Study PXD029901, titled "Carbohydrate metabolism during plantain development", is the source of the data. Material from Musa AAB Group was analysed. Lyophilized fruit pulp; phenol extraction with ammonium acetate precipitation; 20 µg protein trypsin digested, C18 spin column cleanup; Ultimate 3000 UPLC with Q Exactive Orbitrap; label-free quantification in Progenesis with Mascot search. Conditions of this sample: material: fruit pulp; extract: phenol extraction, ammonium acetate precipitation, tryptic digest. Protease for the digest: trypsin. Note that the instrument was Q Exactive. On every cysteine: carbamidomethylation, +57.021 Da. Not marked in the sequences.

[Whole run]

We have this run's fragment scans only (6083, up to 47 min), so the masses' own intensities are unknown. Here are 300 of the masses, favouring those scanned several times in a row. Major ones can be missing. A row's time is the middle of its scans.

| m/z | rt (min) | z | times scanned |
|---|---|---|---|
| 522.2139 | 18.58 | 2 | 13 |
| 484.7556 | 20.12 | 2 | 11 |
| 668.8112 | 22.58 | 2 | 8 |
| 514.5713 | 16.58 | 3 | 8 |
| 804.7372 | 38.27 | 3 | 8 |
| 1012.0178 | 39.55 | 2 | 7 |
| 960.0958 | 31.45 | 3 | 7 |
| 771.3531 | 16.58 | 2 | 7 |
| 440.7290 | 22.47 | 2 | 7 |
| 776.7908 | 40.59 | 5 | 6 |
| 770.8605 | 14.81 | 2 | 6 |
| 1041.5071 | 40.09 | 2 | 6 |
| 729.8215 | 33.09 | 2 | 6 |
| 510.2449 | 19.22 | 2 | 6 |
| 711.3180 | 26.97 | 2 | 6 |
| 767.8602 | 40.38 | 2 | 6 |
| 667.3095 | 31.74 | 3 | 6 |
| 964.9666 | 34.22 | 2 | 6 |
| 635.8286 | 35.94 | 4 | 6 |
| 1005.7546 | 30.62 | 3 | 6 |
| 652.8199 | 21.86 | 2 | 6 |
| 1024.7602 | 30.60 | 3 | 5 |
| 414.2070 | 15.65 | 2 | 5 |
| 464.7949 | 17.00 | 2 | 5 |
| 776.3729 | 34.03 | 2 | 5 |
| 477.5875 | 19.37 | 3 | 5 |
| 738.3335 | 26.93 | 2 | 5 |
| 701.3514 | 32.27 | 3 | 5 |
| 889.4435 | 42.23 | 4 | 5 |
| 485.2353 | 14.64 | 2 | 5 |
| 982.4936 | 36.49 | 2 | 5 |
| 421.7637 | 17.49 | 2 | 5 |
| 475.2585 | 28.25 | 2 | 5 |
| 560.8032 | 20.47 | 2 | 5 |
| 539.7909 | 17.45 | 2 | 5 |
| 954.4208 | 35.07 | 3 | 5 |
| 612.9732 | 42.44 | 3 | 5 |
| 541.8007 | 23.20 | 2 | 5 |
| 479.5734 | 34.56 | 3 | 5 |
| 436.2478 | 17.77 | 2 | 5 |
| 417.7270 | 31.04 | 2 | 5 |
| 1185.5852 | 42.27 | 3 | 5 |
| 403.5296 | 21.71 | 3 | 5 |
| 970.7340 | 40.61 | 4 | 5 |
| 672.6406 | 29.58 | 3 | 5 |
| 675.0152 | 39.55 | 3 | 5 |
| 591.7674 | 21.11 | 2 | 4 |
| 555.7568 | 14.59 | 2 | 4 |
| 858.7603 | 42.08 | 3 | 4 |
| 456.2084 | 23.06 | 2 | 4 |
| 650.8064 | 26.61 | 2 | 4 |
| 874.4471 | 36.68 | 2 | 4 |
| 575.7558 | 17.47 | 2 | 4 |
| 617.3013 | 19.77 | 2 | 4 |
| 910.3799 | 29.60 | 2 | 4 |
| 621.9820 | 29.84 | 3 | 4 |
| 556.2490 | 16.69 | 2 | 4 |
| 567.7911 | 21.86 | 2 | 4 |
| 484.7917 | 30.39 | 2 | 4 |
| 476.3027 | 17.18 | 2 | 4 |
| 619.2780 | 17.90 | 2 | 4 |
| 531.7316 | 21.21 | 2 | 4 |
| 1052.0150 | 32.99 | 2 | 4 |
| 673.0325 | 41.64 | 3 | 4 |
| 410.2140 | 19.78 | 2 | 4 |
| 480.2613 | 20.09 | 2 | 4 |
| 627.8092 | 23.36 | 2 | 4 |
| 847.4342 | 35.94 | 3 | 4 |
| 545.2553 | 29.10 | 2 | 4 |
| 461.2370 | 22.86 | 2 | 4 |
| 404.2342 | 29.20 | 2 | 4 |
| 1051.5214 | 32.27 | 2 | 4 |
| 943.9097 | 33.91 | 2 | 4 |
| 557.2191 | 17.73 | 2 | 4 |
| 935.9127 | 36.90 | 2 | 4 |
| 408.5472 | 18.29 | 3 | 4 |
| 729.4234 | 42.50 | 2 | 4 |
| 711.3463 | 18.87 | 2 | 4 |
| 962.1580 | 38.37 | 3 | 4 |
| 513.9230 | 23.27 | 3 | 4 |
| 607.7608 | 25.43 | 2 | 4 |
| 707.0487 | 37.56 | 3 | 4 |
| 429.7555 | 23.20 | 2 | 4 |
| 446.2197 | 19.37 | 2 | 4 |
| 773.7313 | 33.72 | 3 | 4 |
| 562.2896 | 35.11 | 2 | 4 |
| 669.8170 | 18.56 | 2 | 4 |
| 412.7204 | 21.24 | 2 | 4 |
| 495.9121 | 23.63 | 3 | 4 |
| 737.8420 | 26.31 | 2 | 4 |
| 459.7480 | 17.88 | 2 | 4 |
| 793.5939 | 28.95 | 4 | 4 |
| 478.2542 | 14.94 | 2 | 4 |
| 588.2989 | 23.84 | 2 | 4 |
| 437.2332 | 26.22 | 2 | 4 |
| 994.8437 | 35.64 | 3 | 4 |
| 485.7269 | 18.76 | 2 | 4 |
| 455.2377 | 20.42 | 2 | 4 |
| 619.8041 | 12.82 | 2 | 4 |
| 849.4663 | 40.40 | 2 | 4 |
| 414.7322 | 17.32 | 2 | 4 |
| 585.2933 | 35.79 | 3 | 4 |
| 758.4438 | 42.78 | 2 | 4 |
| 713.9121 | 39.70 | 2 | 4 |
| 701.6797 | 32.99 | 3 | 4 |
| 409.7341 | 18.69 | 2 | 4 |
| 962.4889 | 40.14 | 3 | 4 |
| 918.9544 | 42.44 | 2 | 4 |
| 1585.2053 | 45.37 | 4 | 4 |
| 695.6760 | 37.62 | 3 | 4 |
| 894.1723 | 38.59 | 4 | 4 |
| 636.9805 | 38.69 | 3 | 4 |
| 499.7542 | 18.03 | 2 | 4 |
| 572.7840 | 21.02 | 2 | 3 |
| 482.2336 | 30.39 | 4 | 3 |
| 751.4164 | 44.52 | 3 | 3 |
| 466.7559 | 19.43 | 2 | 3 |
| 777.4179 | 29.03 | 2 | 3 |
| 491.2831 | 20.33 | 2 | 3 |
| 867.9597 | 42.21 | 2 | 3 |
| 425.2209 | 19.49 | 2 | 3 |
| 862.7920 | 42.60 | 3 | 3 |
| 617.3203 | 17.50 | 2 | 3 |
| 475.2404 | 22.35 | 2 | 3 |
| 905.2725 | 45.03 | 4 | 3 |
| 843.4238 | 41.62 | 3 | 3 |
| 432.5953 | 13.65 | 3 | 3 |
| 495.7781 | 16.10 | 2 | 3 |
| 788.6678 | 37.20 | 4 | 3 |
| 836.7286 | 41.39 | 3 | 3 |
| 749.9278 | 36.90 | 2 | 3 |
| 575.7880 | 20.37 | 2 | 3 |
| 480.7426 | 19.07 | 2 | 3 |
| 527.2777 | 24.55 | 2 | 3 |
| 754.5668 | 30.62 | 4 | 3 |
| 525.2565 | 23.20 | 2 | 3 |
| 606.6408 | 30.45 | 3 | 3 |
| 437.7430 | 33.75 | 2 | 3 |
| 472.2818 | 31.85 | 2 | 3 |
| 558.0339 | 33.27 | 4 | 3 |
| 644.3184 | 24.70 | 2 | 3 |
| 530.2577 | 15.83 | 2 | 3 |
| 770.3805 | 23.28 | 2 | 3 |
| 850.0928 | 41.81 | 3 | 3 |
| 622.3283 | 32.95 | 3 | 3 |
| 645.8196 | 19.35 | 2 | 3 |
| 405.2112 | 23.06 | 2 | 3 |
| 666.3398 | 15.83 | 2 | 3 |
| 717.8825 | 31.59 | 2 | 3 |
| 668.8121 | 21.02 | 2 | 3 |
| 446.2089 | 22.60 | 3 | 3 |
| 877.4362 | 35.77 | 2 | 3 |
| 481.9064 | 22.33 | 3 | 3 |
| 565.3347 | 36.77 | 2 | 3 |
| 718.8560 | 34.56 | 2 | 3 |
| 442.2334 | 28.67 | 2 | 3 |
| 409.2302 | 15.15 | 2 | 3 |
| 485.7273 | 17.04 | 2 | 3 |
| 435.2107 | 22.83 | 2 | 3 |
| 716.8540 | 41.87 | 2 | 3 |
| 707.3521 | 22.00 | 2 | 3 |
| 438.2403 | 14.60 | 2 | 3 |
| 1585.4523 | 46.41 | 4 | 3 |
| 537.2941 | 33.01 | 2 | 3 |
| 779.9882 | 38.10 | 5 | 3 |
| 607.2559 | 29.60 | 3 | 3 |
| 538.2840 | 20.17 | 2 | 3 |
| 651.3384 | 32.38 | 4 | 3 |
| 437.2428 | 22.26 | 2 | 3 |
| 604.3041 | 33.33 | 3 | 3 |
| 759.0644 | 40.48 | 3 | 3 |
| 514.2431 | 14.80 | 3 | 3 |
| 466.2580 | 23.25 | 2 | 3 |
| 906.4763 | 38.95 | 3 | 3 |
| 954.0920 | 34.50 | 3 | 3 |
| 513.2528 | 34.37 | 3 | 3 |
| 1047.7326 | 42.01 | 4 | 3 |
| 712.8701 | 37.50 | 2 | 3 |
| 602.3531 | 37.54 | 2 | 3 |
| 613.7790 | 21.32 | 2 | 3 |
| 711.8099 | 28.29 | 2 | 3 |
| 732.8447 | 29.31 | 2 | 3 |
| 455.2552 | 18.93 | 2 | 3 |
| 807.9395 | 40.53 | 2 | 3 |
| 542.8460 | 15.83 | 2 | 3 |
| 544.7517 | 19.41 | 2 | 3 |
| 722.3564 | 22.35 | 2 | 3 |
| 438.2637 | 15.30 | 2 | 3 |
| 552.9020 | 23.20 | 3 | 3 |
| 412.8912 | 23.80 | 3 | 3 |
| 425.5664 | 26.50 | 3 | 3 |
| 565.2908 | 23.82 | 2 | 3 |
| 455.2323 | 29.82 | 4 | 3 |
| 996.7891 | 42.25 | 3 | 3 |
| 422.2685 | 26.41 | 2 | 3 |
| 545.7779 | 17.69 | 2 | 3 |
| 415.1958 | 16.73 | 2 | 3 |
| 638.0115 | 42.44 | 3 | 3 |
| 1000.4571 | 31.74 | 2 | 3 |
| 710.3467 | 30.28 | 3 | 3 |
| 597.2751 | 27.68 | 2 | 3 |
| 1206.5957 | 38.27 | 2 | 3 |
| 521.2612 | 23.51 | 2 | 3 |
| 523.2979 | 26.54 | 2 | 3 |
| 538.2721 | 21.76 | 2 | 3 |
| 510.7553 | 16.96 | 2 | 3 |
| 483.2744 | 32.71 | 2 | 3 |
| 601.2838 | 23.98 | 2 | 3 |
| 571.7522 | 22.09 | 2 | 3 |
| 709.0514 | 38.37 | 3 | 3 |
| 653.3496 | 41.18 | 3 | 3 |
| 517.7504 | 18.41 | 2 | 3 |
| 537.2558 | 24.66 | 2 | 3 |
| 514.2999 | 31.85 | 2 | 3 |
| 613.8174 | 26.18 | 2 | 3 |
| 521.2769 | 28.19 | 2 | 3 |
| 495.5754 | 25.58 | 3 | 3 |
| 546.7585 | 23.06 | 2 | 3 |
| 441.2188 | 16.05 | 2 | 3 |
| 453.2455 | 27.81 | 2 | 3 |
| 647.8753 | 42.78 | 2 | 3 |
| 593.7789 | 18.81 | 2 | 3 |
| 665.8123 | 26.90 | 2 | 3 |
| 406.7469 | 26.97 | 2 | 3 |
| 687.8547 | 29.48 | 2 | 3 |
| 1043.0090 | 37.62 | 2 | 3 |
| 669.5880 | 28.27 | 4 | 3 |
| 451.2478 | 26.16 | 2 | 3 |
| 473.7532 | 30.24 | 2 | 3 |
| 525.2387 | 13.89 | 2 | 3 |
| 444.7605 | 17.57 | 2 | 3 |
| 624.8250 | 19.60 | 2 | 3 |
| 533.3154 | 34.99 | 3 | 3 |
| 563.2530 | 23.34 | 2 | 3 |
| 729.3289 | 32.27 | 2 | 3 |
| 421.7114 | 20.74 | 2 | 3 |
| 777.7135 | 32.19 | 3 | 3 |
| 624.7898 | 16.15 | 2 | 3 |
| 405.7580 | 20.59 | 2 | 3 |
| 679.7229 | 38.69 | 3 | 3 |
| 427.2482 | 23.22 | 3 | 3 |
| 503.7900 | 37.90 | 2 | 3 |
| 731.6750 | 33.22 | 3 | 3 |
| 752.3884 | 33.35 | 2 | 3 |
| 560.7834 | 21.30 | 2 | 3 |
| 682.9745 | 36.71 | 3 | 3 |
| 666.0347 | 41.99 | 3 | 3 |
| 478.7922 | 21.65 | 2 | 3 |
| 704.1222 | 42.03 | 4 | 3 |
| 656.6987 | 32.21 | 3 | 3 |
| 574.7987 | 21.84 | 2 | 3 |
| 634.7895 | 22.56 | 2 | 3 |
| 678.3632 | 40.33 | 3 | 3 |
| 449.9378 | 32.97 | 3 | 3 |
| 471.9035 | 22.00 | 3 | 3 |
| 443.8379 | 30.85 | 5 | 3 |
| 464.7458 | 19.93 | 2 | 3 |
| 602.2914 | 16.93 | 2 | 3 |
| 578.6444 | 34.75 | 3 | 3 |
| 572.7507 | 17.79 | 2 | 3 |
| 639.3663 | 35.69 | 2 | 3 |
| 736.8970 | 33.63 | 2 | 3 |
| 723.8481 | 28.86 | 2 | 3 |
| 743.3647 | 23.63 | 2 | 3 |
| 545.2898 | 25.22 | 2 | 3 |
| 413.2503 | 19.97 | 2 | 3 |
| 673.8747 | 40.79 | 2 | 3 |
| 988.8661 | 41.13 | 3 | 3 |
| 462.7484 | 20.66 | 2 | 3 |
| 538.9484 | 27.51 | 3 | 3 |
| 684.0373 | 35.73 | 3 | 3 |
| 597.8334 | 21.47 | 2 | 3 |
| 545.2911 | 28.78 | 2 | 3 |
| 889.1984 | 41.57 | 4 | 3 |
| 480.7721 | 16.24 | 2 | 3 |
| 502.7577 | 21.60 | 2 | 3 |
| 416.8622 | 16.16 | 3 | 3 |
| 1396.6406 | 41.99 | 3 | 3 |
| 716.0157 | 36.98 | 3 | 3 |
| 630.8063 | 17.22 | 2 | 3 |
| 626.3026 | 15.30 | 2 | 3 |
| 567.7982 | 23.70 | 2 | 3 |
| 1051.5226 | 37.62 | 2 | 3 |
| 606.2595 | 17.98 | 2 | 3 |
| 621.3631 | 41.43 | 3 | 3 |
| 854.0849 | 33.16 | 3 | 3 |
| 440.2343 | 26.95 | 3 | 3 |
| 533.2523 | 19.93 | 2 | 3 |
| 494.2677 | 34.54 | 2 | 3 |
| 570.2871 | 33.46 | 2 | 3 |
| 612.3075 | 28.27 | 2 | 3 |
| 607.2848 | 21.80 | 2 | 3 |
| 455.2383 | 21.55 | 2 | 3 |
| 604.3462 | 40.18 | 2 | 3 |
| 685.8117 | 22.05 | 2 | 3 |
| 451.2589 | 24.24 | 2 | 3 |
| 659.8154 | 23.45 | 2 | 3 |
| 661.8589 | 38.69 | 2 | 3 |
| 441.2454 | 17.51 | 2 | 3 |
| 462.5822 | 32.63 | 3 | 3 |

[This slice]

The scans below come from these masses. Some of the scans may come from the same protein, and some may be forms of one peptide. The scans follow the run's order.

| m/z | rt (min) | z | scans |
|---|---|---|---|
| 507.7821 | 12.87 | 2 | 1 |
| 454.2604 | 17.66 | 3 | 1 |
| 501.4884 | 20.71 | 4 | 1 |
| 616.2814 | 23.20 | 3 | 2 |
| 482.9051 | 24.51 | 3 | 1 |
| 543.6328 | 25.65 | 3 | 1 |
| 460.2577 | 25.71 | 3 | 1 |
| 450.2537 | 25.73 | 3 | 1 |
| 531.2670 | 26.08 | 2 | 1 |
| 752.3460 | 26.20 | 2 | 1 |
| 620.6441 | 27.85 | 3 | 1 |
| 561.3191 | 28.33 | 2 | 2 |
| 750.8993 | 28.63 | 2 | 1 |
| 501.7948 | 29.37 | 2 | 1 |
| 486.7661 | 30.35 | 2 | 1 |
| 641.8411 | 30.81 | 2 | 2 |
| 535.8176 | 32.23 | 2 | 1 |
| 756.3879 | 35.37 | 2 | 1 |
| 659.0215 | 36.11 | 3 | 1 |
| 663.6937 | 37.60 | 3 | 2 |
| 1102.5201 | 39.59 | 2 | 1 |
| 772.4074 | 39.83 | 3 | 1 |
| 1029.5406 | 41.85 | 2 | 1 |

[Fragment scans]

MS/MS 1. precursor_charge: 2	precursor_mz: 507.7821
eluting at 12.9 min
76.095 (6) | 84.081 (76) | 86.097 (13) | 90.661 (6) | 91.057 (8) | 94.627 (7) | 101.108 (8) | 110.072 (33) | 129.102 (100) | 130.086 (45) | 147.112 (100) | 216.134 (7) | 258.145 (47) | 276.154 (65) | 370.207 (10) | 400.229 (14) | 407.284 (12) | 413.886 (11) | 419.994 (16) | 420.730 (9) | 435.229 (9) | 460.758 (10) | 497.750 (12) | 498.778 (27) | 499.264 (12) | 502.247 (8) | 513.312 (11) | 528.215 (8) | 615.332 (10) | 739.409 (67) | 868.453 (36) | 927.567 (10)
Ion assignments:
  147.112 y1+
  276.154 y2+
  502.247 y4+
  615.332 y5+
  400.229 b3+
  513.312 b4+
  739.409 b6+
  370.207 b6++
  868.453 b7+
  129.102 y1-H2O+
  130.086 y1-NH3+
  258.145 y2-H2O+
  101.108 a1+
  498.778 precursor-H2O++
  499.264 precursor-NH3++
  84.081 imm(K-NH3)
  86.097 imm(L/I)
Top hit: KRDIPEEK, 98%
From: lactoylglutathione lyase (GSMUA_166960.1, A0A804JIL9, Musa acuminata)

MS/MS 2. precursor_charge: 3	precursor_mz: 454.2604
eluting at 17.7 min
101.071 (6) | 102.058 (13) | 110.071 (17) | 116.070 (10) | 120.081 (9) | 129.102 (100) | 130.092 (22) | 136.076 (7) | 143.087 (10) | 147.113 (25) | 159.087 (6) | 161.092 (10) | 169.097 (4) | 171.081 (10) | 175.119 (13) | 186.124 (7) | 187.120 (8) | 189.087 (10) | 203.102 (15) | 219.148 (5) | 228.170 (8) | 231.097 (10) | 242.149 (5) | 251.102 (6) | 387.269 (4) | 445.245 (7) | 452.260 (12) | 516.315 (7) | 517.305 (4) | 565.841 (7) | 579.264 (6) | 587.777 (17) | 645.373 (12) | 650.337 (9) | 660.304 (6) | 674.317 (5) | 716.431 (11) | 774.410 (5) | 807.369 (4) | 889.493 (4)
Ion assignments:
  147.113 y1+
  889.493 y8+
  565.841 y10++
  231.097 b2+
  129.102 y1-H2O+
  203.102 a2+
Top hit: TELKKEEATAIK, 90%
From: (wild Malaysian banana) hypothetical protein (GSMUA_141010.1, A0A804IXC4, Musa acuminata)

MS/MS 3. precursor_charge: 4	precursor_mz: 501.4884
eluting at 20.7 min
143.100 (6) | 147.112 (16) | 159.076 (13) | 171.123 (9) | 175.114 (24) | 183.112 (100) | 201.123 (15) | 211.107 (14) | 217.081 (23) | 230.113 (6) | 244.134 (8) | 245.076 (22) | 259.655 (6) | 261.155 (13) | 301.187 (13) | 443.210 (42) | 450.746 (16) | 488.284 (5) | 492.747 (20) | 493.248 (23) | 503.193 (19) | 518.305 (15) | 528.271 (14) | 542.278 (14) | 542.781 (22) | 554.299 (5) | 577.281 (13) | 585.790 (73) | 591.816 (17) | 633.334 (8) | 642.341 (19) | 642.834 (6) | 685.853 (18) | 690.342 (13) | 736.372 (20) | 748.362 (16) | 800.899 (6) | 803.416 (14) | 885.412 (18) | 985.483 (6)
Ion assignments:
  518.305 y5+
  259.655 y5++
  633.334 y6+
  748.362 y7+
  885.412 y8+
  443.210 y8++
  492.747 y9++
  542.278 y10++
  591.816 y11++
  642.341 y12++
  685.853 y13++
  736.372 y14++
  800.899 y15++
  577.281 y16+++
  159.076 b2+
  493.248 y9++ 13C
Top hit: ASDEETSTVVVHDDAGSKR, 99%
From: Cyanobacterial aminoacyl-tRNA synthetase CAAD domain-containing protein (MUK42_19817, A0A9E7K1N8, Musa troglodytarum)

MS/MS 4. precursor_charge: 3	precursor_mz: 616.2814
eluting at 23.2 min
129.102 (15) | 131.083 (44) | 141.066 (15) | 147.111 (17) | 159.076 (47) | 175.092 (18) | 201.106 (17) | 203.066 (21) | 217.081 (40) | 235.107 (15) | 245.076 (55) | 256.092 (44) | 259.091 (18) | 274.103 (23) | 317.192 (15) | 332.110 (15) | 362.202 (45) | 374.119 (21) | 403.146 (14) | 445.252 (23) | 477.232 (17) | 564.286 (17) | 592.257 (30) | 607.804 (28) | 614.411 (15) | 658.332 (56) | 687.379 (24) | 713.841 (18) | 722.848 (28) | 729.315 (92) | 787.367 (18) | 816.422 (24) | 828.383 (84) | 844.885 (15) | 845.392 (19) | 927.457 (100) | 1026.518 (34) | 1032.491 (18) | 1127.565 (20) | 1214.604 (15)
Compared with scan 3, the neutral mass is about 156.10 Da lighter. Shared peaks include that scan's b2+. Moved by the same mass, divided by the ion's charge: that scan's y5+ to 362.202 (y4+ here), y6+ to 477.232 (y5+ here), y7+ to 592.257 (y6+ here), y8+ to 729.315 (y7+ here), y12++ to 564.286 (y11++ here).
Ion assignments:
  147.111 y1+
  362.202 y4+
  477.232 y5+
  592.257 y6+
  729.315 y7+
  828.383 y8+
  927.457 y9+
  1026.518 y10+
  1127.565 y11+
  564.286 y11++
  1214.604 y12+
  607.804 y12++
  658.332 y13++
  722.848 y14++
  787.367 y15++
  844.885 y16++
  159.076 b2+
  274.103 b3+
  403.146 b4+
  129.102 y1-H2O+
  713.841 y14-H2O++
  141.066 b2-H2O+
  256.092 b3-H2O+
  131.083 a2+
  203.066 internal-SD
  217.081 internal-DE-CO
  245.076 internal-DE
  259.091 internal-EE
  332.110 internal-SDE
  374.119 internal-DEE
  845.392 y16++ 13C
Top hit: ASDEETSTVVVHDDAGSK, 99%
From: Cyanobacterial aminoacyl-tRNA synthetase CAAD domain-containing protein (MUK42_19817, A0A9E7K1N8, Musa troglodytarum)

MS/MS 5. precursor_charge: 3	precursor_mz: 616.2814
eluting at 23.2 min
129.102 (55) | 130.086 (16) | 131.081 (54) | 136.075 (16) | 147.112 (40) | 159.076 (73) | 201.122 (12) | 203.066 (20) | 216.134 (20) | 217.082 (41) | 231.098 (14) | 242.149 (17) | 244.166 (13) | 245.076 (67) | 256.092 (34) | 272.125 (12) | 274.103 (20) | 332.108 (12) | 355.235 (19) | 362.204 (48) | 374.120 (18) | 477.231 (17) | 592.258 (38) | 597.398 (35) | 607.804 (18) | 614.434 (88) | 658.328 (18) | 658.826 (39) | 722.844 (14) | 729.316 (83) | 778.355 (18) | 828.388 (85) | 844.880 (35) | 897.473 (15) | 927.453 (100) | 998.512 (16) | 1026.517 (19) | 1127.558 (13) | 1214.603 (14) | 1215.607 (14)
Same precursor as scan 4 and at about the same time. The peaks in common include scan 4's y9+, y10+, y11+, y12+, y12++, y13++, y14++ and y16++.
Ion assignments:
  147.112 y1+
  362.204 y4+
  477.231 y5+
  592.258 y6+
  729.316 y7+
  828.388 y8+
  927.453 y9+
  1026.517 y10+
  1127.558 y11+
  1214.603 y12+
  607.804 y12++
  658.328 y13++
  722.844 y14++
  844.880 y16++
  159.076 b2+
  274.103 b3+
  129.102 y1-H2O+
  130.086 y1-NH3+
  216.134 y2-H2O+
  256.092 b3-H2O+
  131.081 a2+
  201.122 internal-TV
  203.066 internal-SD
  217.082 internal-DE-CO
  231.098 internal-ET
  245.076 internal-DE
  332.108 internal-SDE
  374.120 internal-DEE
  1215.607 y12+ 13C
Top hit: ASDEETSTVVVHDDAGSK, 99%
From: Cyanobacterial aminoacyl-tRNA synthetase CAAD domain-containing protein (MUK42_19817, A0A9E7K1N8, Musa troglodytarum)

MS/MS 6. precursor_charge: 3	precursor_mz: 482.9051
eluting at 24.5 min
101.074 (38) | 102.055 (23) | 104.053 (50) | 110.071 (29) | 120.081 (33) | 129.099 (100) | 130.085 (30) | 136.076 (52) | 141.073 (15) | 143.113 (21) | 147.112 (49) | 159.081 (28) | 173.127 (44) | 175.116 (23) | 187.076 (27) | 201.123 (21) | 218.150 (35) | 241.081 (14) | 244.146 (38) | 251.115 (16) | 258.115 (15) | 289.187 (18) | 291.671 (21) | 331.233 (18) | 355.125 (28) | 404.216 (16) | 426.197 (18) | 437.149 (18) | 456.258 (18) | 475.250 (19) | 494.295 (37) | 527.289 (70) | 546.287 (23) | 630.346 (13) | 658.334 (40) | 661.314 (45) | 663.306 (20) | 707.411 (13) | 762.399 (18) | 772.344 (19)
Ion assignments:
  147.112 y1+
  218.150 y2+
  289.187 y3+
  404.216 y4+
  475.250 y5+
  546.287 y6+
  661.314 y7+
  456.258 b4+
  527.289 b5+
  658.334 b6+
  130.085 y1-NH3+
  201.123 y2-NH3+
  772.344 y8-NH3+
  102.055 imm(E)
  104.053 imm(M)
Top hit: LRGEAMQDAADAAK, 99%
From: (wild Malaysian banana) hypothetical protein (GSMUA_222940.1, A0A804KFY2, Musa acuminata)

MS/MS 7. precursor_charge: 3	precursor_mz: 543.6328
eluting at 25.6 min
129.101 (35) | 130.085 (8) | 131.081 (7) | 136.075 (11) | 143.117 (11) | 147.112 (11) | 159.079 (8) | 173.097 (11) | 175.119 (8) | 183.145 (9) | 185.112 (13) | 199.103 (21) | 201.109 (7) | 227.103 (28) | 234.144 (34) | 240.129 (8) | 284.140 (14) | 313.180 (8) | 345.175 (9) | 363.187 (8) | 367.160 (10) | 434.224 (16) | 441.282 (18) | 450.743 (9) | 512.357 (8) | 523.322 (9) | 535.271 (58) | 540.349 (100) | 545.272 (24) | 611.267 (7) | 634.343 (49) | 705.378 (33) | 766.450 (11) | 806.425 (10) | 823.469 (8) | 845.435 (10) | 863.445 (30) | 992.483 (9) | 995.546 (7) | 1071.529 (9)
Ion assignments:
  147.112 y1+
  234.144 y2+
  363.187 y3+
  434.224 y4+
  535.271 y5+
  634.343 y6+
  705.378 y7+
  806.425 y8+
  863.445 y9+
  992.483 y10+
  545.272 y11++
  441.282 b4+
  540.349 b5+
  766.450 b7+
  823.469 b8+
  995.546 b10+
  129.101 y1-H2O+
  130.085 y1-NH3+
  345.175 y3-H2O+
  845.435 y9-H2O+
  1071.529 y11-H2O+
  523.322 b5-NH3+
  512.357 a5+
  227.103 internal-PE
Top hit: KQLAVPEGTAVTAESK, 99%
From: Acyl carrier protein (MUK42_16255, A0A9E7HBM8, Musa troglodytarum)

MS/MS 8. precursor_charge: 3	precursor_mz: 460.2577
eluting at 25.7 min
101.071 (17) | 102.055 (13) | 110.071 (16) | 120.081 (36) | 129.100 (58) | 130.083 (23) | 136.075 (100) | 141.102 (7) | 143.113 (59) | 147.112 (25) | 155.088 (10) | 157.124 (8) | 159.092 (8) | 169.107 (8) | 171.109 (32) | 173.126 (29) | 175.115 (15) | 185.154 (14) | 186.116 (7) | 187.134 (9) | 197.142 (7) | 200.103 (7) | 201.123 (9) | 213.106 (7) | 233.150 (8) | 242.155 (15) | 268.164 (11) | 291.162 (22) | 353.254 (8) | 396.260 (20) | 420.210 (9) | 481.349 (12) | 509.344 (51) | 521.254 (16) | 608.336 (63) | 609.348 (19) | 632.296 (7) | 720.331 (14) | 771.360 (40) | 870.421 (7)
Ion assignments:
  147.112 y1+
  291.162 y3+
  420.210 y4+
  521.254 y5+
  771.360 y7+
  870.421 y8+
  396.260 b4+
  509.344 b5+
  129.100 y1-H2O+
  481.349 a5+
  268.164 internal-GPL
  102.055 imm(E)
  136.075 imm(Y)
Top hit: KGPLIVYSTEGSK, 99%
From: (wild Malaysian banana) hypothetical protein (GSMUA_141010.1, A0A804IXC4, Musa acuminata)

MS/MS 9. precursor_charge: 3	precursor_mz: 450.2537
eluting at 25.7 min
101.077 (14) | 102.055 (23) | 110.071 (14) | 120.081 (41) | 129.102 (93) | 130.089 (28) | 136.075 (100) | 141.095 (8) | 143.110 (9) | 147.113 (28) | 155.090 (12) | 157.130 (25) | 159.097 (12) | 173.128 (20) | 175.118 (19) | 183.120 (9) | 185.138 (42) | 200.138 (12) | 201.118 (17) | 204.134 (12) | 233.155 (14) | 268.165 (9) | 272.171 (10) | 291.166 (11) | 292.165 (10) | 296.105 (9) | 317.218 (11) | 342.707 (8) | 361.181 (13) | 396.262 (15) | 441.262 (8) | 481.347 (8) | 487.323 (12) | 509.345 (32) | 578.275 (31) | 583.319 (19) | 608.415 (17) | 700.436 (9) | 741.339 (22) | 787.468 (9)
Ion assignments:
  147.113 y1+
  291.166 y3+
  578.275 y6+
  741.339 y7+
  396.262 b4+
  509.345 b5+
  608.415 b6+
  129.102 y1-H2O+
  130.089 y1-NH3+
  481.347 a5+
  268.165 internal-GPL
  102.055 imm(E)
  136.075 imm(Y)
Top hit: KGPLIVYGTEGSK, 99%
From: a variant or close relative of (wild Malaysian banana) hypothetical protein (GSMUA_141010.1, A0A804IXC4, Musa acuminata)

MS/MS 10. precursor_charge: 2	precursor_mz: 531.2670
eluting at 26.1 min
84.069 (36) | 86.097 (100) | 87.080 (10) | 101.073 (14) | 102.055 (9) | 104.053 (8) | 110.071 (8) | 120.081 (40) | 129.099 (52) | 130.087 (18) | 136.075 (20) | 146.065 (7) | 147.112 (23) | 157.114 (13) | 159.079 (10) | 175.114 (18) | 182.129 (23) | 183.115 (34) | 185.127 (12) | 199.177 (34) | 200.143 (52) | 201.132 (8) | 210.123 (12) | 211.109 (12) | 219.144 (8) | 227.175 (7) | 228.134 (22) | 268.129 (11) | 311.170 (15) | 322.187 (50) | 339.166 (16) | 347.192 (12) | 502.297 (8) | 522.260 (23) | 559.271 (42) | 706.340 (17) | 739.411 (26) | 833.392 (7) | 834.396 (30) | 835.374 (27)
Ion assignments:
  147.112 y1+
  347.192 y3+
  559.271 y5+
  706.340 y6+
  834.396 y8+
  228.134 b2+
  130.087 y1-NH3+
  210.123 b2-H2O+
  211.109 b2-NH3+
  268.129 b3-NH3+
  339.166 b4-NH3+
  522.260 precursor-H2O++
  102.055 imm(E)
  120.081 imm(F)
Top hit: QVGAFPDAEK, 99%
From: (wild Malaysian banana) hypothetical protein (GSMUA_141010.1, A0A804IXC4, Musa acuminata)

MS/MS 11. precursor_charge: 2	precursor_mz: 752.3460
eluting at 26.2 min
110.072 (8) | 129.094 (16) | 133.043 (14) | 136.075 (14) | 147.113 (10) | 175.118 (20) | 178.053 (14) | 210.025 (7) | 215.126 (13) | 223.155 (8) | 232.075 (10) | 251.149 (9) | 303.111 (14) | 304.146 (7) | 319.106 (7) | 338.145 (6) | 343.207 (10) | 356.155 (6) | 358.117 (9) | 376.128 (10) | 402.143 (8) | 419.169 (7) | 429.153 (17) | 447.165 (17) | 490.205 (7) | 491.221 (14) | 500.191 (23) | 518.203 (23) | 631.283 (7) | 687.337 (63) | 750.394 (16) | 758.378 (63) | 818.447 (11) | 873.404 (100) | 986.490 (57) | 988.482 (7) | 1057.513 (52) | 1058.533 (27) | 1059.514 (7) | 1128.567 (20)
Ion assignments:
  175.118 y1+
  491.221 y5+
  687.337 y7+
  758.378 y8+
  873.404 y9+
  986.490 y10+
  1128.567 y12+
  376.128 b4+
  447.165 b5+
  518.203 b6+
  631.283 b7+
  358.117 b4-H2O+
  429.153 b5-H2O+
  500.191 b6-H2O+
  419.169 a5+
  490.205 a6+
  232.075 internal-CA
  303.111 internal-CAA
  319.106 internal-SCA
  133.043 imm(C(cam))
Top hit: AGSCAAIDAPVSGGDR, 99%
From: (wild Malaysian banana) hypothetical protein (GSMUA_224240.1, A0A804KGF6, Musa acuminata)

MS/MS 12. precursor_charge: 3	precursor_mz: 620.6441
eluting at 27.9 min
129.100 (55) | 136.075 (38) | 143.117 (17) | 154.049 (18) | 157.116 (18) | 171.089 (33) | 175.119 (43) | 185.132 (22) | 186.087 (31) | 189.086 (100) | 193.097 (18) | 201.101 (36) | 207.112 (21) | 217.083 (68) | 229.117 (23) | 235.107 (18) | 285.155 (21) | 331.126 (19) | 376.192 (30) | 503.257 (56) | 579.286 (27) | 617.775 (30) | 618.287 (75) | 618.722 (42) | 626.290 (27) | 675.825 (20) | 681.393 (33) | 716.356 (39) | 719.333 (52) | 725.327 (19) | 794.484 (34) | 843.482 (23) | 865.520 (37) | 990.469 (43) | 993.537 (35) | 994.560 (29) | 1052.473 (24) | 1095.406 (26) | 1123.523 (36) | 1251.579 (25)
Ion assignments: -
Top hit: no reliable match

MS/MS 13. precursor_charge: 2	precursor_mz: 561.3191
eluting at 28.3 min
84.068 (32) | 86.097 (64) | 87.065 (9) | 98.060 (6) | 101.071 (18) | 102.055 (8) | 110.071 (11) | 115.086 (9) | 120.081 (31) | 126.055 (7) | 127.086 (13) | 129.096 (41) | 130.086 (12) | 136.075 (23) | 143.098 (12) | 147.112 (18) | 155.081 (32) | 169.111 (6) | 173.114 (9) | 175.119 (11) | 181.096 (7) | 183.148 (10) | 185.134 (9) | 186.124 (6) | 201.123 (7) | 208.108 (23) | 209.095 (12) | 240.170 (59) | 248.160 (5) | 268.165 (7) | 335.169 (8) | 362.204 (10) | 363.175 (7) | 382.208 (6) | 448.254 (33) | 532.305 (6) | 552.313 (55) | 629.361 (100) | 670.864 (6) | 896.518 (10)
Ion assignments:
  147.112 y1+
  248.160 y2+
  362.204 y3+
  532.305 y5+
  629.361 y6+
  896.518 y9+
  130.086 y1-NH3+
  208.108 b2-H2O+
  209.095 b2-NH3+
  101.071 a1+
  552.313 precursor-H2O++
  127.086 internal-PG-CO
  155.081 internal-PG
  268.165 internal-GPI
  382.208 internal-PGIN
  86.097 imm(L/I)
Top hit: QPGPIPGINTK, 99%
From: lactoylglutathione lyase (GSMUA_166960.1, A0A804JIL9, Musa acuminata)

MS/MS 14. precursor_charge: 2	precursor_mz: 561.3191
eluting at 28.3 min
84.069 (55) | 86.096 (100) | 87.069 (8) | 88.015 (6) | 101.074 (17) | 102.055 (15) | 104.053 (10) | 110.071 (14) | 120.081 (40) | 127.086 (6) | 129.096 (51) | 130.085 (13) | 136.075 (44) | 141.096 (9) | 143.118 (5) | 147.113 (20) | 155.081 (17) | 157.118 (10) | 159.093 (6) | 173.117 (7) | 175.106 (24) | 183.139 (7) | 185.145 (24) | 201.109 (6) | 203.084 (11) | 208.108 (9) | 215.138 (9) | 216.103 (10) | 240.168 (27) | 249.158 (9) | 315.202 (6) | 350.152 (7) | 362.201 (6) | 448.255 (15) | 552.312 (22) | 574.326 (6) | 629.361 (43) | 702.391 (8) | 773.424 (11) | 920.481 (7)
The same precursor as scan 13 and at about the same time. Shared peaks include that scan's y1+, y3+ and y6+.
Ion assignments:
  147.113 y1+
  362.201 y3+
  629.361 y6+
  130.085 y1-NH3+
  208.108 b2-H2O+
  552.312 precursor-H2O++
  86.096 imm(L/I)
Top hit: QPGPIPGINTK, 90%
From: lactoylglutathione lyase (GSMUA_166960.1, A0A804JIL9, Musa acuminata)

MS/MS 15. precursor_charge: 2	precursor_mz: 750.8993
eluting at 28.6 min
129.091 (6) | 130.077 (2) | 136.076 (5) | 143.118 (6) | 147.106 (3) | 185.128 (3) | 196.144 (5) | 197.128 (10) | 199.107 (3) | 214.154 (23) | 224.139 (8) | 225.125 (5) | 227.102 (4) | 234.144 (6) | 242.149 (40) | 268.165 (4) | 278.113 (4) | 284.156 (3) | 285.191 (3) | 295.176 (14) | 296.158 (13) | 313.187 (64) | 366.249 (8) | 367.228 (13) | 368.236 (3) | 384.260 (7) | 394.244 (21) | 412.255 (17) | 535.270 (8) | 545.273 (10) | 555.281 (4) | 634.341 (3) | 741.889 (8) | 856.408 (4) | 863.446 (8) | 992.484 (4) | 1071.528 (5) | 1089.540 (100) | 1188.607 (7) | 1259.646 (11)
Compared with scan 7, this peptide measures about 128.09 Da lighter. The peaks in common include that scan's y2+, y5+, y6+, y9+, y10+ and y11++. Moved by the same mass: that scan's b4+ to 313.187 (b3+ here), b5+ to 412.255 (b4+ here).
Ion assignments:
  234.144 y2+
  535.270 y5+
  634.341 y6+
  863.446 y9+
  992.484 y10+
  1089.540 y11+
  545.273 y11++
  1188.607 y12+
  1259.646 y13+
  242.149 b2+
  313.187 b3+
  412.255 b4+
  1071.528 y11-H2O+
  224.139 b2-H2O+
  225.125 b2-NH3+
  295.176 b3-H2O+
  296.158 b3-NH3+
  394.244 b4-H2O+
  214.154 a2+
  285.191 a3+
  384.260 a4+
  741.889 precursor-H2O++
  185.128 internal-LA
  197.128 internal-VP
  199.107 internal-PE-CO
  227.102 internal-PE
  268.165 internal-AVP
Top hit: QLAVPEGTAVTAESK, 99%
From: Acyl carrier protein (MUK42_16255, A0A9E7HBM8, Musa troglodytarum)

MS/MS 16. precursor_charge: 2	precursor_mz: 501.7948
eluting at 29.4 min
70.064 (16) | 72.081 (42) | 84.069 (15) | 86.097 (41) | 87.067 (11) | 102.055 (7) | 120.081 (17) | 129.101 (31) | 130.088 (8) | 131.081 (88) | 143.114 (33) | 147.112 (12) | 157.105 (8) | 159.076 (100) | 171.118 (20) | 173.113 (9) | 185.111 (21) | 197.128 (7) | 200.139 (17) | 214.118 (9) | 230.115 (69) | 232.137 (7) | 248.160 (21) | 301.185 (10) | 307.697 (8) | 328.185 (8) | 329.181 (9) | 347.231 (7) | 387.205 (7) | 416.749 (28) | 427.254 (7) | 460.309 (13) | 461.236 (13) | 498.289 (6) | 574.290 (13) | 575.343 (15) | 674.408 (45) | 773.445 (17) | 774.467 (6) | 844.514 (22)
Ion assignments:
  147.112 y1+
  248.160 y2+
  347.231 y3+
  460.309 y4+
  575.343 y5+
  674.408 y6+
  844.514 y8+
  159.076 b2+
  230.115 b3+
  329.181 b4+
  129.101 y1-H2O+
  130.088 y1-NH3+
  131.081 a2+
  301.185 a4+
  328.185 internal-VDL
  427.254 internal-VVDL
  72.081 imm(V)
  86.097 imm(L/I)
Top hit: SAAVVDLVTK, 99%
From: lactoylglutathione lyase (GSMUA_166960.1, A0A804JIL9, Musa acuminata)

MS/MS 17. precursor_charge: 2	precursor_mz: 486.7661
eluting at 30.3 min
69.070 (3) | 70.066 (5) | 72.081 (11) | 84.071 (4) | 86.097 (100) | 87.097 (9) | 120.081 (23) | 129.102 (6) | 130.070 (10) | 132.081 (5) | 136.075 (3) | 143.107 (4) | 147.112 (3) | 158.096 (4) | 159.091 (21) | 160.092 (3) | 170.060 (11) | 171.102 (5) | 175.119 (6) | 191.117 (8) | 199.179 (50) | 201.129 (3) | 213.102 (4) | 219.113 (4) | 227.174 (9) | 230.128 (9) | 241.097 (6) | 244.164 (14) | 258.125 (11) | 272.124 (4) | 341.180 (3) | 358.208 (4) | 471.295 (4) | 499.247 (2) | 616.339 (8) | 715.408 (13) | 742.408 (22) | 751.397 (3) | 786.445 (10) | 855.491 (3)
Ion assignments:
  175.119 y1+
  616.339 y5+
  715.408 y6+
  358.208 y6++
  786.445 y7+
  258.125 b2+
  230.128 a2+
  72.081 imm(V)
  159.091 imm(W)
Top hit: WAVENVVR, 99%
From: UspA domain-containing protein (A0A804L779, Musa acuminata)

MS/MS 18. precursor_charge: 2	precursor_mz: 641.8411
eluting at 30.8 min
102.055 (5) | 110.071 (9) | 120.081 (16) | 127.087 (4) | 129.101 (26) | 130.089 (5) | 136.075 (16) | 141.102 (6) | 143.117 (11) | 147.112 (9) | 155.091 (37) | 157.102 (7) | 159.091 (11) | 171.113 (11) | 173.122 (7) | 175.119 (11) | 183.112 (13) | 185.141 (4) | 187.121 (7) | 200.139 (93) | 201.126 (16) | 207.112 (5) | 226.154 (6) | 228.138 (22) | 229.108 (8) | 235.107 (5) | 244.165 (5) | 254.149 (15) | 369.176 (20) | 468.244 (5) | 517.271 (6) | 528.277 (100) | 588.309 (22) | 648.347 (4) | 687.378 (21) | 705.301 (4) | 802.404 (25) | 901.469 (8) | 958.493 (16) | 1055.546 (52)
Ion assignments:
  175.119 y1+
  517.271 y4+
  588.309 y5+
  687.378 y6+
  802.404 y7+
  901.469 y8+
  958.493 y9+
  1055.546 y10+
  528.277 y10++
  200.139 a2+
  143.117 internal-VA-CO
  171.113 internal-VA
  254.149 internal-PGV
  369.176 internal-PGVD
  468.244 internal-PGVDV
  102.055 imm(E)
Top hit: NIPGVDVANVER, 99%
From: a variant or close relative of (wild Malaysian banana) hypothetical protein (GSMUA_141010.1, A0A804IXC4, Musa acuminata)

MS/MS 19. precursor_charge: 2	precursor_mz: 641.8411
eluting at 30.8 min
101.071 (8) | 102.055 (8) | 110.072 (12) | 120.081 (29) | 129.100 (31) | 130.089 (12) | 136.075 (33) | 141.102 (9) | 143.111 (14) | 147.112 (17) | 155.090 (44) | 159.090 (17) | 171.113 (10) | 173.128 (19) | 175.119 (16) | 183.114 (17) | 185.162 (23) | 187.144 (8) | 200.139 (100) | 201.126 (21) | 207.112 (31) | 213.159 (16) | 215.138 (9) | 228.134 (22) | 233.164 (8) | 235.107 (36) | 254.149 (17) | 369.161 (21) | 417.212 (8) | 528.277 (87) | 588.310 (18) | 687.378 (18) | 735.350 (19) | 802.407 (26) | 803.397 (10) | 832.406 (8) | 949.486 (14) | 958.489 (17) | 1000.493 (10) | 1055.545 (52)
The same precursor as scan 18 and at about the same time. The peaks in common include that scan's y1+, y5+, y6+, y7+, y9+, y10+ and y10++.
Ion assignments:
  175.119 y1+
  588.310 y5+
  687.378 y6+
  802.407 y7+
  958.489 y9+
  1055.545 y10+
  528.277 y10++
  228.134 b2+
  200.139 a2+
  254.149 internal-PGV
  102.055 imm(E)
Top hit: NIPGVDVANVER, 99%
From: a variant or close relative of (wild Malaysian banana) hypothetical protein (GSMUA_141010.1, A0A804IXC4, Musa acuminata)

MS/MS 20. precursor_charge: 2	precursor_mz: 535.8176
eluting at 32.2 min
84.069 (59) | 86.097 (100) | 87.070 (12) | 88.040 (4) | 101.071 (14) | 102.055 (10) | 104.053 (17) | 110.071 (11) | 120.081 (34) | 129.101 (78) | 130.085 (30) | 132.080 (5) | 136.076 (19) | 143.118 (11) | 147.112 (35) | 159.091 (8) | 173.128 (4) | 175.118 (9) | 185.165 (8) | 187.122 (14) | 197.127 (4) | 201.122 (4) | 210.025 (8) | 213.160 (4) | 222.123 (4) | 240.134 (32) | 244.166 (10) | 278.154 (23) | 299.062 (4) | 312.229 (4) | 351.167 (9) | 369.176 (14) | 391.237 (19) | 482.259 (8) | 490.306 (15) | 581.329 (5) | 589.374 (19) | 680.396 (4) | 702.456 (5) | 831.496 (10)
Ion assignments:
  147.112 y1+
  278.154 y2+
  391.237 y3+
  490.306 y4+
  589.374 y5+
  702.456 y6+
  831.496 y7+
  240.134 b2+
  369.176 b3+
  482.259 b4+
  581.329 b5+
  680.396 b6+
  129.101 y1-H2O+
  130.085 y1-NH3+
  222.123 b2-H2O+
  351.167 b3-H2O+
  185.165 internal-IV-CO
  213.160 internal-IV
  312.229 internal-IVV
  86.097 imm(L/I)
  101.071 imm(Q)
  102.055 imm(E)
  104.053 imm(M)
Top hit: [Gln->pyro-Glu]-QKEIVVLMK, 99%
From: UspA domain-containing protein (A0A804L779, Musa acuminata)

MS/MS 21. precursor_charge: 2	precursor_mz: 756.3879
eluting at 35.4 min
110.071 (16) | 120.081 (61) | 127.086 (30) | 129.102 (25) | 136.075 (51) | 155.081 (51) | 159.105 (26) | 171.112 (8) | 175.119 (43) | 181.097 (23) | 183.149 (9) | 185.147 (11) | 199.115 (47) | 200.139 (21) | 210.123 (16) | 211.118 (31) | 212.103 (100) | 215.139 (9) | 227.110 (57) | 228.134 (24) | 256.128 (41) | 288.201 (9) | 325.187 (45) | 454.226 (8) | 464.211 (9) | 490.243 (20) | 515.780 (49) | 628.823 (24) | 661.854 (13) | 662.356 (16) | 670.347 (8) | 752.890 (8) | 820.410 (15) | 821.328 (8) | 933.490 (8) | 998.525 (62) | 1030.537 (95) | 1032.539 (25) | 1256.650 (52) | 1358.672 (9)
Ion assignments:
  175.119 y1+
  288.201 y2+
  820.410 y6+
  933.490 y7+
  1030.537 y8+
  515.780 y8++
  1256.650 y10+
  628.823 y10++
  155.081 b2+
  256.128 b3+
  670.347 y11-H2O++
  464.211 b5-H2O+
  127.086 a2+
  228.134 a3+
Top hit: GPTPEPLCQIMLR, 99%
From: lactoylglutathione lyase (GSMUA_166960.1, A0A804JIL9, Musa acuminata)

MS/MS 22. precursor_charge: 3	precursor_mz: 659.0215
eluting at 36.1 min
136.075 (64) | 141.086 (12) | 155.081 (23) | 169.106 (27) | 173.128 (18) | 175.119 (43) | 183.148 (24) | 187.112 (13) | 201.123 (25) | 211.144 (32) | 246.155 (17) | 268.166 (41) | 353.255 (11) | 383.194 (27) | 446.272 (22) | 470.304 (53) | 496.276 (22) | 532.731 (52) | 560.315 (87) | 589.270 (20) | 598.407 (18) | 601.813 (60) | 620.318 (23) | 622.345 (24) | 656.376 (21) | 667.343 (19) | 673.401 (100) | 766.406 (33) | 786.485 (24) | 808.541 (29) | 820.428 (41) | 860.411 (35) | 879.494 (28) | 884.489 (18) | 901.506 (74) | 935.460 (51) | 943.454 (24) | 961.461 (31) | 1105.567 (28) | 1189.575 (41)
Ion assignments:
  175.119 y1+
  246.155 y2+
  446.272 y4+
  560.315 y5+
  673.401 y6+
  786.485 y7+
  901.506 y8+
  860.411 b8+
  961.461 b9+
  1189.575 b11+
  656.376 y6-NH3+
  884.489 y8-NH3+
  943.454 b9-H2O+
  173.128 internal-TV-CO
  201.123 internal-TV
  136.075 imm(Y)
Top hit: YGVKPDAETLDILNTVAR, 99%
From: UspA domain-containing protein (A0A804L779, Musa acuminata)

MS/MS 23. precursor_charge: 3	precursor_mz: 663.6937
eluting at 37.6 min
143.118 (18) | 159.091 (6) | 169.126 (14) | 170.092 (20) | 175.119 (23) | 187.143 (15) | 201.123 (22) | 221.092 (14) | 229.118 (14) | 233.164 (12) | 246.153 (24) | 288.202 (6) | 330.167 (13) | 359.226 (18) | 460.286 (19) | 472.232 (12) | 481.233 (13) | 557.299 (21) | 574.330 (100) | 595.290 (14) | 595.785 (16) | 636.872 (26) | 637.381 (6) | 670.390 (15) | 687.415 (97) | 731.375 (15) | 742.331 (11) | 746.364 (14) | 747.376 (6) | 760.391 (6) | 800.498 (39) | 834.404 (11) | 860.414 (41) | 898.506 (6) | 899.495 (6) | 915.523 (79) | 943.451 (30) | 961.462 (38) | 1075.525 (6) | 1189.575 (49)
Ion assignments:
  175.119 y1+
  246.153 y2+
  460.286 y4+
  574.330 y5+
  687.415 y6+
  800.498 y7+
  915.523 y8+
  221.092 b2+
  731.375 b7+
  860.414 b8+
  961.462 b9+
  481.233 b9++
  1189.575 b11+
  595.290 b11++
  557.299 y5-NH3+
  670.390 y6-NH3+
  898.506 y8-NH3+
  943.451 b9-H2O+
  472.232 b9-H2O++
  201.123 internal-LD-CO
  229.118 internal-LD
  330.167 internal-TLD
Top hit: YGVKPDAETLDILNTIAR, 99%
From: a variant or close relative of UspA domain-containing protein (A0A804L779, Musa acuminata)

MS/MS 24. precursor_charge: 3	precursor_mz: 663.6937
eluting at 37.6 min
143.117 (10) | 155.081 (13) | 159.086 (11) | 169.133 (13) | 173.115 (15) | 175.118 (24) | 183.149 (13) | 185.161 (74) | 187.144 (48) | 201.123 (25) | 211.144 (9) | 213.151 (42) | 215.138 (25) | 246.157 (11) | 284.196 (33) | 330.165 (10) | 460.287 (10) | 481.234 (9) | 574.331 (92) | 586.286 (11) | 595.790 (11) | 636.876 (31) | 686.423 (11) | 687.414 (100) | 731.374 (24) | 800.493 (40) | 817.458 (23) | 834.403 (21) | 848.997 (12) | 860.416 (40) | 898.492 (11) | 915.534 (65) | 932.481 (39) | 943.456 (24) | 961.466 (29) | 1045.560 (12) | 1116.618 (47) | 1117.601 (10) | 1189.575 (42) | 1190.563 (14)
The same precursor as scan 23 and at about the same time. Shared peaks include that scan's b11+, y1+, y2+, y4+, y5+, y6+, y7+ and y8+.
Ion assignments:
  175.118 y1+
  246.157 y2+
  460.287 y4+
  574.331 y5+
  687.414 y6+
  800.493 y7+
  915.534 y8+
  731.374 b7+
  860.416 b8+
  961.466 b9+
  481.234 b9++
  1189.575 b11+
  898.492 y8-NH3+
  943.456 b9-H2O+
  586.286 b11-H2O++
  187.144 internal-TL-CO
  215.138 internal-TL
  330.165 internal-TLD
Top hit: YGVKPDAETLDILNTIAR, 99%
From: a variant or close relative of UspA domain-containing protein (A0A804L779, Musa acuminata)

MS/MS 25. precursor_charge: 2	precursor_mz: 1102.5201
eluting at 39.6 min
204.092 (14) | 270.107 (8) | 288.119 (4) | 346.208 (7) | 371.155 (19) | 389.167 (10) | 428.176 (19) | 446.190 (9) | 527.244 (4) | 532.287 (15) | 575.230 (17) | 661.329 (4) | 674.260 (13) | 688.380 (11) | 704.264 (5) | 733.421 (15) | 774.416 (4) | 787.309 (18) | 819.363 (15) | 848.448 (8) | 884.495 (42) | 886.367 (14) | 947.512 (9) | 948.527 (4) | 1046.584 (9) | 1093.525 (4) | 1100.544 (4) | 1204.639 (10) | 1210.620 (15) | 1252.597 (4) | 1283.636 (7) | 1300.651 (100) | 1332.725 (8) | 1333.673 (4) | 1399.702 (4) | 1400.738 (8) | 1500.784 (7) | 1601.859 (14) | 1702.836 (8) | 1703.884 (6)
Ion assignments:
  346.208 y3+
  532.287 y4+
  661.329 y5+
  774.416 y6+
  1300.651 y11+
  288.119 b3+
  389.167 b4+
  446.190 b5+
  575.230 b6+
  704.264 b7+
  1283.636 y11-NH3+
  270.107 b3-H2O+
  371.155 b4-H2O+
  428.176 b5-H2O+
  787.309 b8-H2O+
  886.367 b9-H2O+
  1093.525 precursor-H2O++
  527.244 internal-PSENV
Top hit: [Acetyl]-ASSTGEETVPSENVLEWAQK, 99%
From: lactoylglutathione lyase (GSMUA_166960.1, A0A804JIL9, Musa acuminata)

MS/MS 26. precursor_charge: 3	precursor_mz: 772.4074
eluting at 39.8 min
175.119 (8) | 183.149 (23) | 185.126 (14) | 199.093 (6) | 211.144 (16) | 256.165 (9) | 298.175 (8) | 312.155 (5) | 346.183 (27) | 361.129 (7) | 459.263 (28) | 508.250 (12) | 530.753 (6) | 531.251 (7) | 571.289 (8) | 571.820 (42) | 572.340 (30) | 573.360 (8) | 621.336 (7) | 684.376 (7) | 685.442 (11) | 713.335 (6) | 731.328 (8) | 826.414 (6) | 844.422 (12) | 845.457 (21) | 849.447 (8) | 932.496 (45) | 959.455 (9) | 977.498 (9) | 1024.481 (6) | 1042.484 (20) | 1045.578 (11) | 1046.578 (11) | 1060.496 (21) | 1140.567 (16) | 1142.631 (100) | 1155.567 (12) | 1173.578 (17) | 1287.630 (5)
Ion assignments:
  175.119 y1+
  346.183 y3+
  459.263 y4+
  685.442 y6+
  845.457 y7+
  932.496 y8+
  1045.578 y9+
  1142.631 y10+
  571.820 y10++
  531.251 b4+
  731.328 b6+
  844.422 b7+
  959.455 b8+
  1060.496 b9+
  530.753 b9++
  1173.578 b10+
  713.335 b6-H2O+
  826.414 b7-H2O+
  1042.484 b9-H2O+
  1155.567 b10-H2O+
  183.149 internal-IP-CO
  185.126 internal-AI
  211.144 internal-IP
  298.175 internal-PLS
  571.289 internal-PLSCL
  684.376 internal-PLSCLI
  1046.578 y9+ 13C
Top hit: EKICEAIDTIPLSCLIIGNR, 99%
From: UspA domain-containing protein (A0A804L779, Musa acuminata)

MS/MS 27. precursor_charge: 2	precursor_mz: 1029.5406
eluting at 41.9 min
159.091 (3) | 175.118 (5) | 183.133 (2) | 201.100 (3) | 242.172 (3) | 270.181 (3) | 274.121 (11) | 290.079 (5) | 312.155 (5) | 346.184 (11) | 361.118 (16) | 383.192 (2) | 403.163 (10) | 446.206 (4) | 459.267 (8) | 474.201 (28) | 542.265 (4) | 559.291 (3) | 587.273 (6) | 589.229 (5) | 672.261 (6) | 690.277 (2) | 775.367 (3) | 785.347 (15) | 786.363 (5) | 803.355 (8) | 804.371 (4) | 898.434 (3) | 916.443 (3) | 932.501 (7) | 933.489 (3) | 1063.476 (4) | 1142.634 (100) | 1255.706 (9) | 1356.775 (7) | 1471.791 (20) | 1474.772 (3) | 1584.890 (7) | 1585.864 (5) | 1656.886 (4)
Against scan 26, this peptide measures about 257.13 Da lighter. Shared peaks include that scan's y1+, y3+, y4+, y8+ and y10+. Shifted by that mass: scan 26's b4+ to 274.121 (b2+ here), b6+ to 474.201 (b4+ here), b9+ to 803.355 (b7+ here), b10+ to 916.443 (b8+ here).
Ion assignments:
  175.118 y1+
  346.184 y3+
  459.267 y4+
  932.501 y8+
  1142.634 y10+
  1255.706 y11+
  1356.775 y12+
  1471.791 y13+
  1584.890 y14+
  274.121 b2+
  403.163 b3+
  474.201 b4+
  803.355 b7+
  916.443 b8+
  785.347 b7-H2O+
  898.434 b8-H2O+
  446.206 a4+
  775.367 a7+
  290.079 internal-CE
  361.118 internal-CEA
Top hit: ICEAIDTIPLSCLIIGNR, 99%
From: UspA domain-containing protein (A0A804L779, Musa acuminata)

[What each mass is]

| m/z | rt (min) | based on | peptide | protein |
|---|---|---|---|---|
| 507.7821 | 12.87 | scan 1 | KRDIPEEK | lactoylglutathione lyase (A0A804JIL9) |
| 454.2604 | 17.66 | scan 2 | TELKKEEATAIK | (wild Malaysian banana) hypothetical protein (A0A804IXC4) |
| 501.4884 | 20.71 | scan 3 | ASDEETSTVVVHDDAGSKR | Cyanobacterial aminoacyl-tRNA synthetase CAAD domain-containing protein (A0A9E7K1N8) |
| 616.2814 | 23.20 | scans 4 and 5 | ASDEETSTVVVHDDAGSK | Cyanobacterial aminoacyl-tRNA synthetase CAAD domain-containing protein (A0A9E7K1N8) |
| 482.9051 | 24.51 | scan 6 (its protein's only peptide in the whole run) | LRGEAMQDAADAAK | (wild Malaysian banana) hypothetical protein (A0A804KFY2) (rests on one peptide) |
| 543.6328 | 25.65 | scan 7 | KQLAVPEGTAVTAESK | Acyl carrier protein (A0A9E7HBM8) |
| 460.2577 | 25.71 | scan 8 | KGPLIVYSTEGSK | (wild Malaysian banana) hypothetical protein (A0A804IXC4) |
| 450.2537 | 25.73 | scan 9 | KGPLIVYGTEGSK | a variant or close relative of (wild Malaysian banana) hypothetical protein (A0A804IXC4) |
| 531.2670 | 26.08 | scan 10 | QVGAFPDAEK | (wild Malaysian banana) hypothetical protein (A0A804IXC4) |
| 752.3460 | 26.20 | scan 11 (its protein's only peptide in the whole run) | AGSCAAIDAPVSGGDR | (wild Malaysian banana) hypothetical protein (A0A804KGF6) (rests on one peptide) |
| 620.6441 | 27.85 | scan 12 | no label | - |
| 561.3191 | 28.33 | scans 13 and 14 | QPGPIPGINTK | lactoylglutathione lyase (A0A804JIL9) |
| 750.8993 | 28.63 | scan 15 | QLAVPEGTAVTAESK | Acyl carrier protein (A0A9E7HBM8) |
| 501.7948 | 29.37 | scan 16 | SAAVVDLVTK | lactoylglutathione lyase (A0A804JIL9) |
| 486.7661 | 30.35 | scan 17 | WAVENVVR | UspA domain-containing protein (A0A804L779) |
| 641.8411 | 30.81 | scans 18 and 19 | NIPGVDVANVER | a variant or close relative of (wild Malaysian banana) hypothetical protein (A0A804IXC4) |
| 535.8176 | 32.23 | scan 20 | [Gln->pyro-Glu]-QKEIVVLMK | UspA domain-containing protein (A0A804L779) |
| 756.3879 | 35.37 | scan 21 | GPTPEPLCQIMLR | lactoylglutathione lyase (A0A804JIL9) |
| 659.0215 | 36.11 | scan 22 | YGVKPDAETLDILNTVAR | UspA domain-containing protein (A0A804L779) |
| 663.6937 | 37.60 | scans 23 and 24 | YGVKPDAETLDILNTIAR | a variant or close relative of UspA domain-containing protein (A0A804L779) |
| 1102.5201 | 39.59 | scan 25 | [Acetyl]-ASSTGEETVPSENVLEWAQK | lactoylglutathione lyase (A0A804JIL9) |
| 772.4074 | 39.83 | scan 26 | EKICEAIDTIPLSCLIIGNR | UspA domain-containing protein (A0A804L779) |
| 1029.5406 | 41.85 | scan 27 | ICEAIDTIPLSCLIIGNR | UspA domain-containing protein (A0A804L779) |

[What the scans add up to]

- Scans 1, 13, 14, 16, 21 and 25: 5 peptides of lactoylglutathione lyase (GSMUA_166960.1, A0A804JIL9, Musa acuminata). These scans cover residues 49-68, 101-108, 197-209, 285-294 and 303-313 of its 339 residues.
- Scans 2, 8, 9, 10, 18 and 19: 5 peptides of (wild Malaysian banana) hypothetical protein (GSMUA_141010.1, A0A804IXC4, Musa acuminata) or of its close relatives.
- Scans 3, 4 and 5: 2 peptides of Cyanobacterial aminoacyl-tRNA synthetase CAAD domain-containing protein (MUK42_19817, A0A9E7K1N8, Musa troglodytarum). These scans cover residues 73-91 of its 212 residues.
- Scans 7 and 15: 2 peptides of Acyl carrier protein (MUK42_16255, A0A9E7HBM8, Musa troglodytarum). These scans cover residues 116-131 of its 184 residues.
- Scans 17, 20, 22, 23, 24, 26 and 27: 6 peptides of UspA domain-containing protein (A0A804L779, Musa acuminata) or of its close relatives.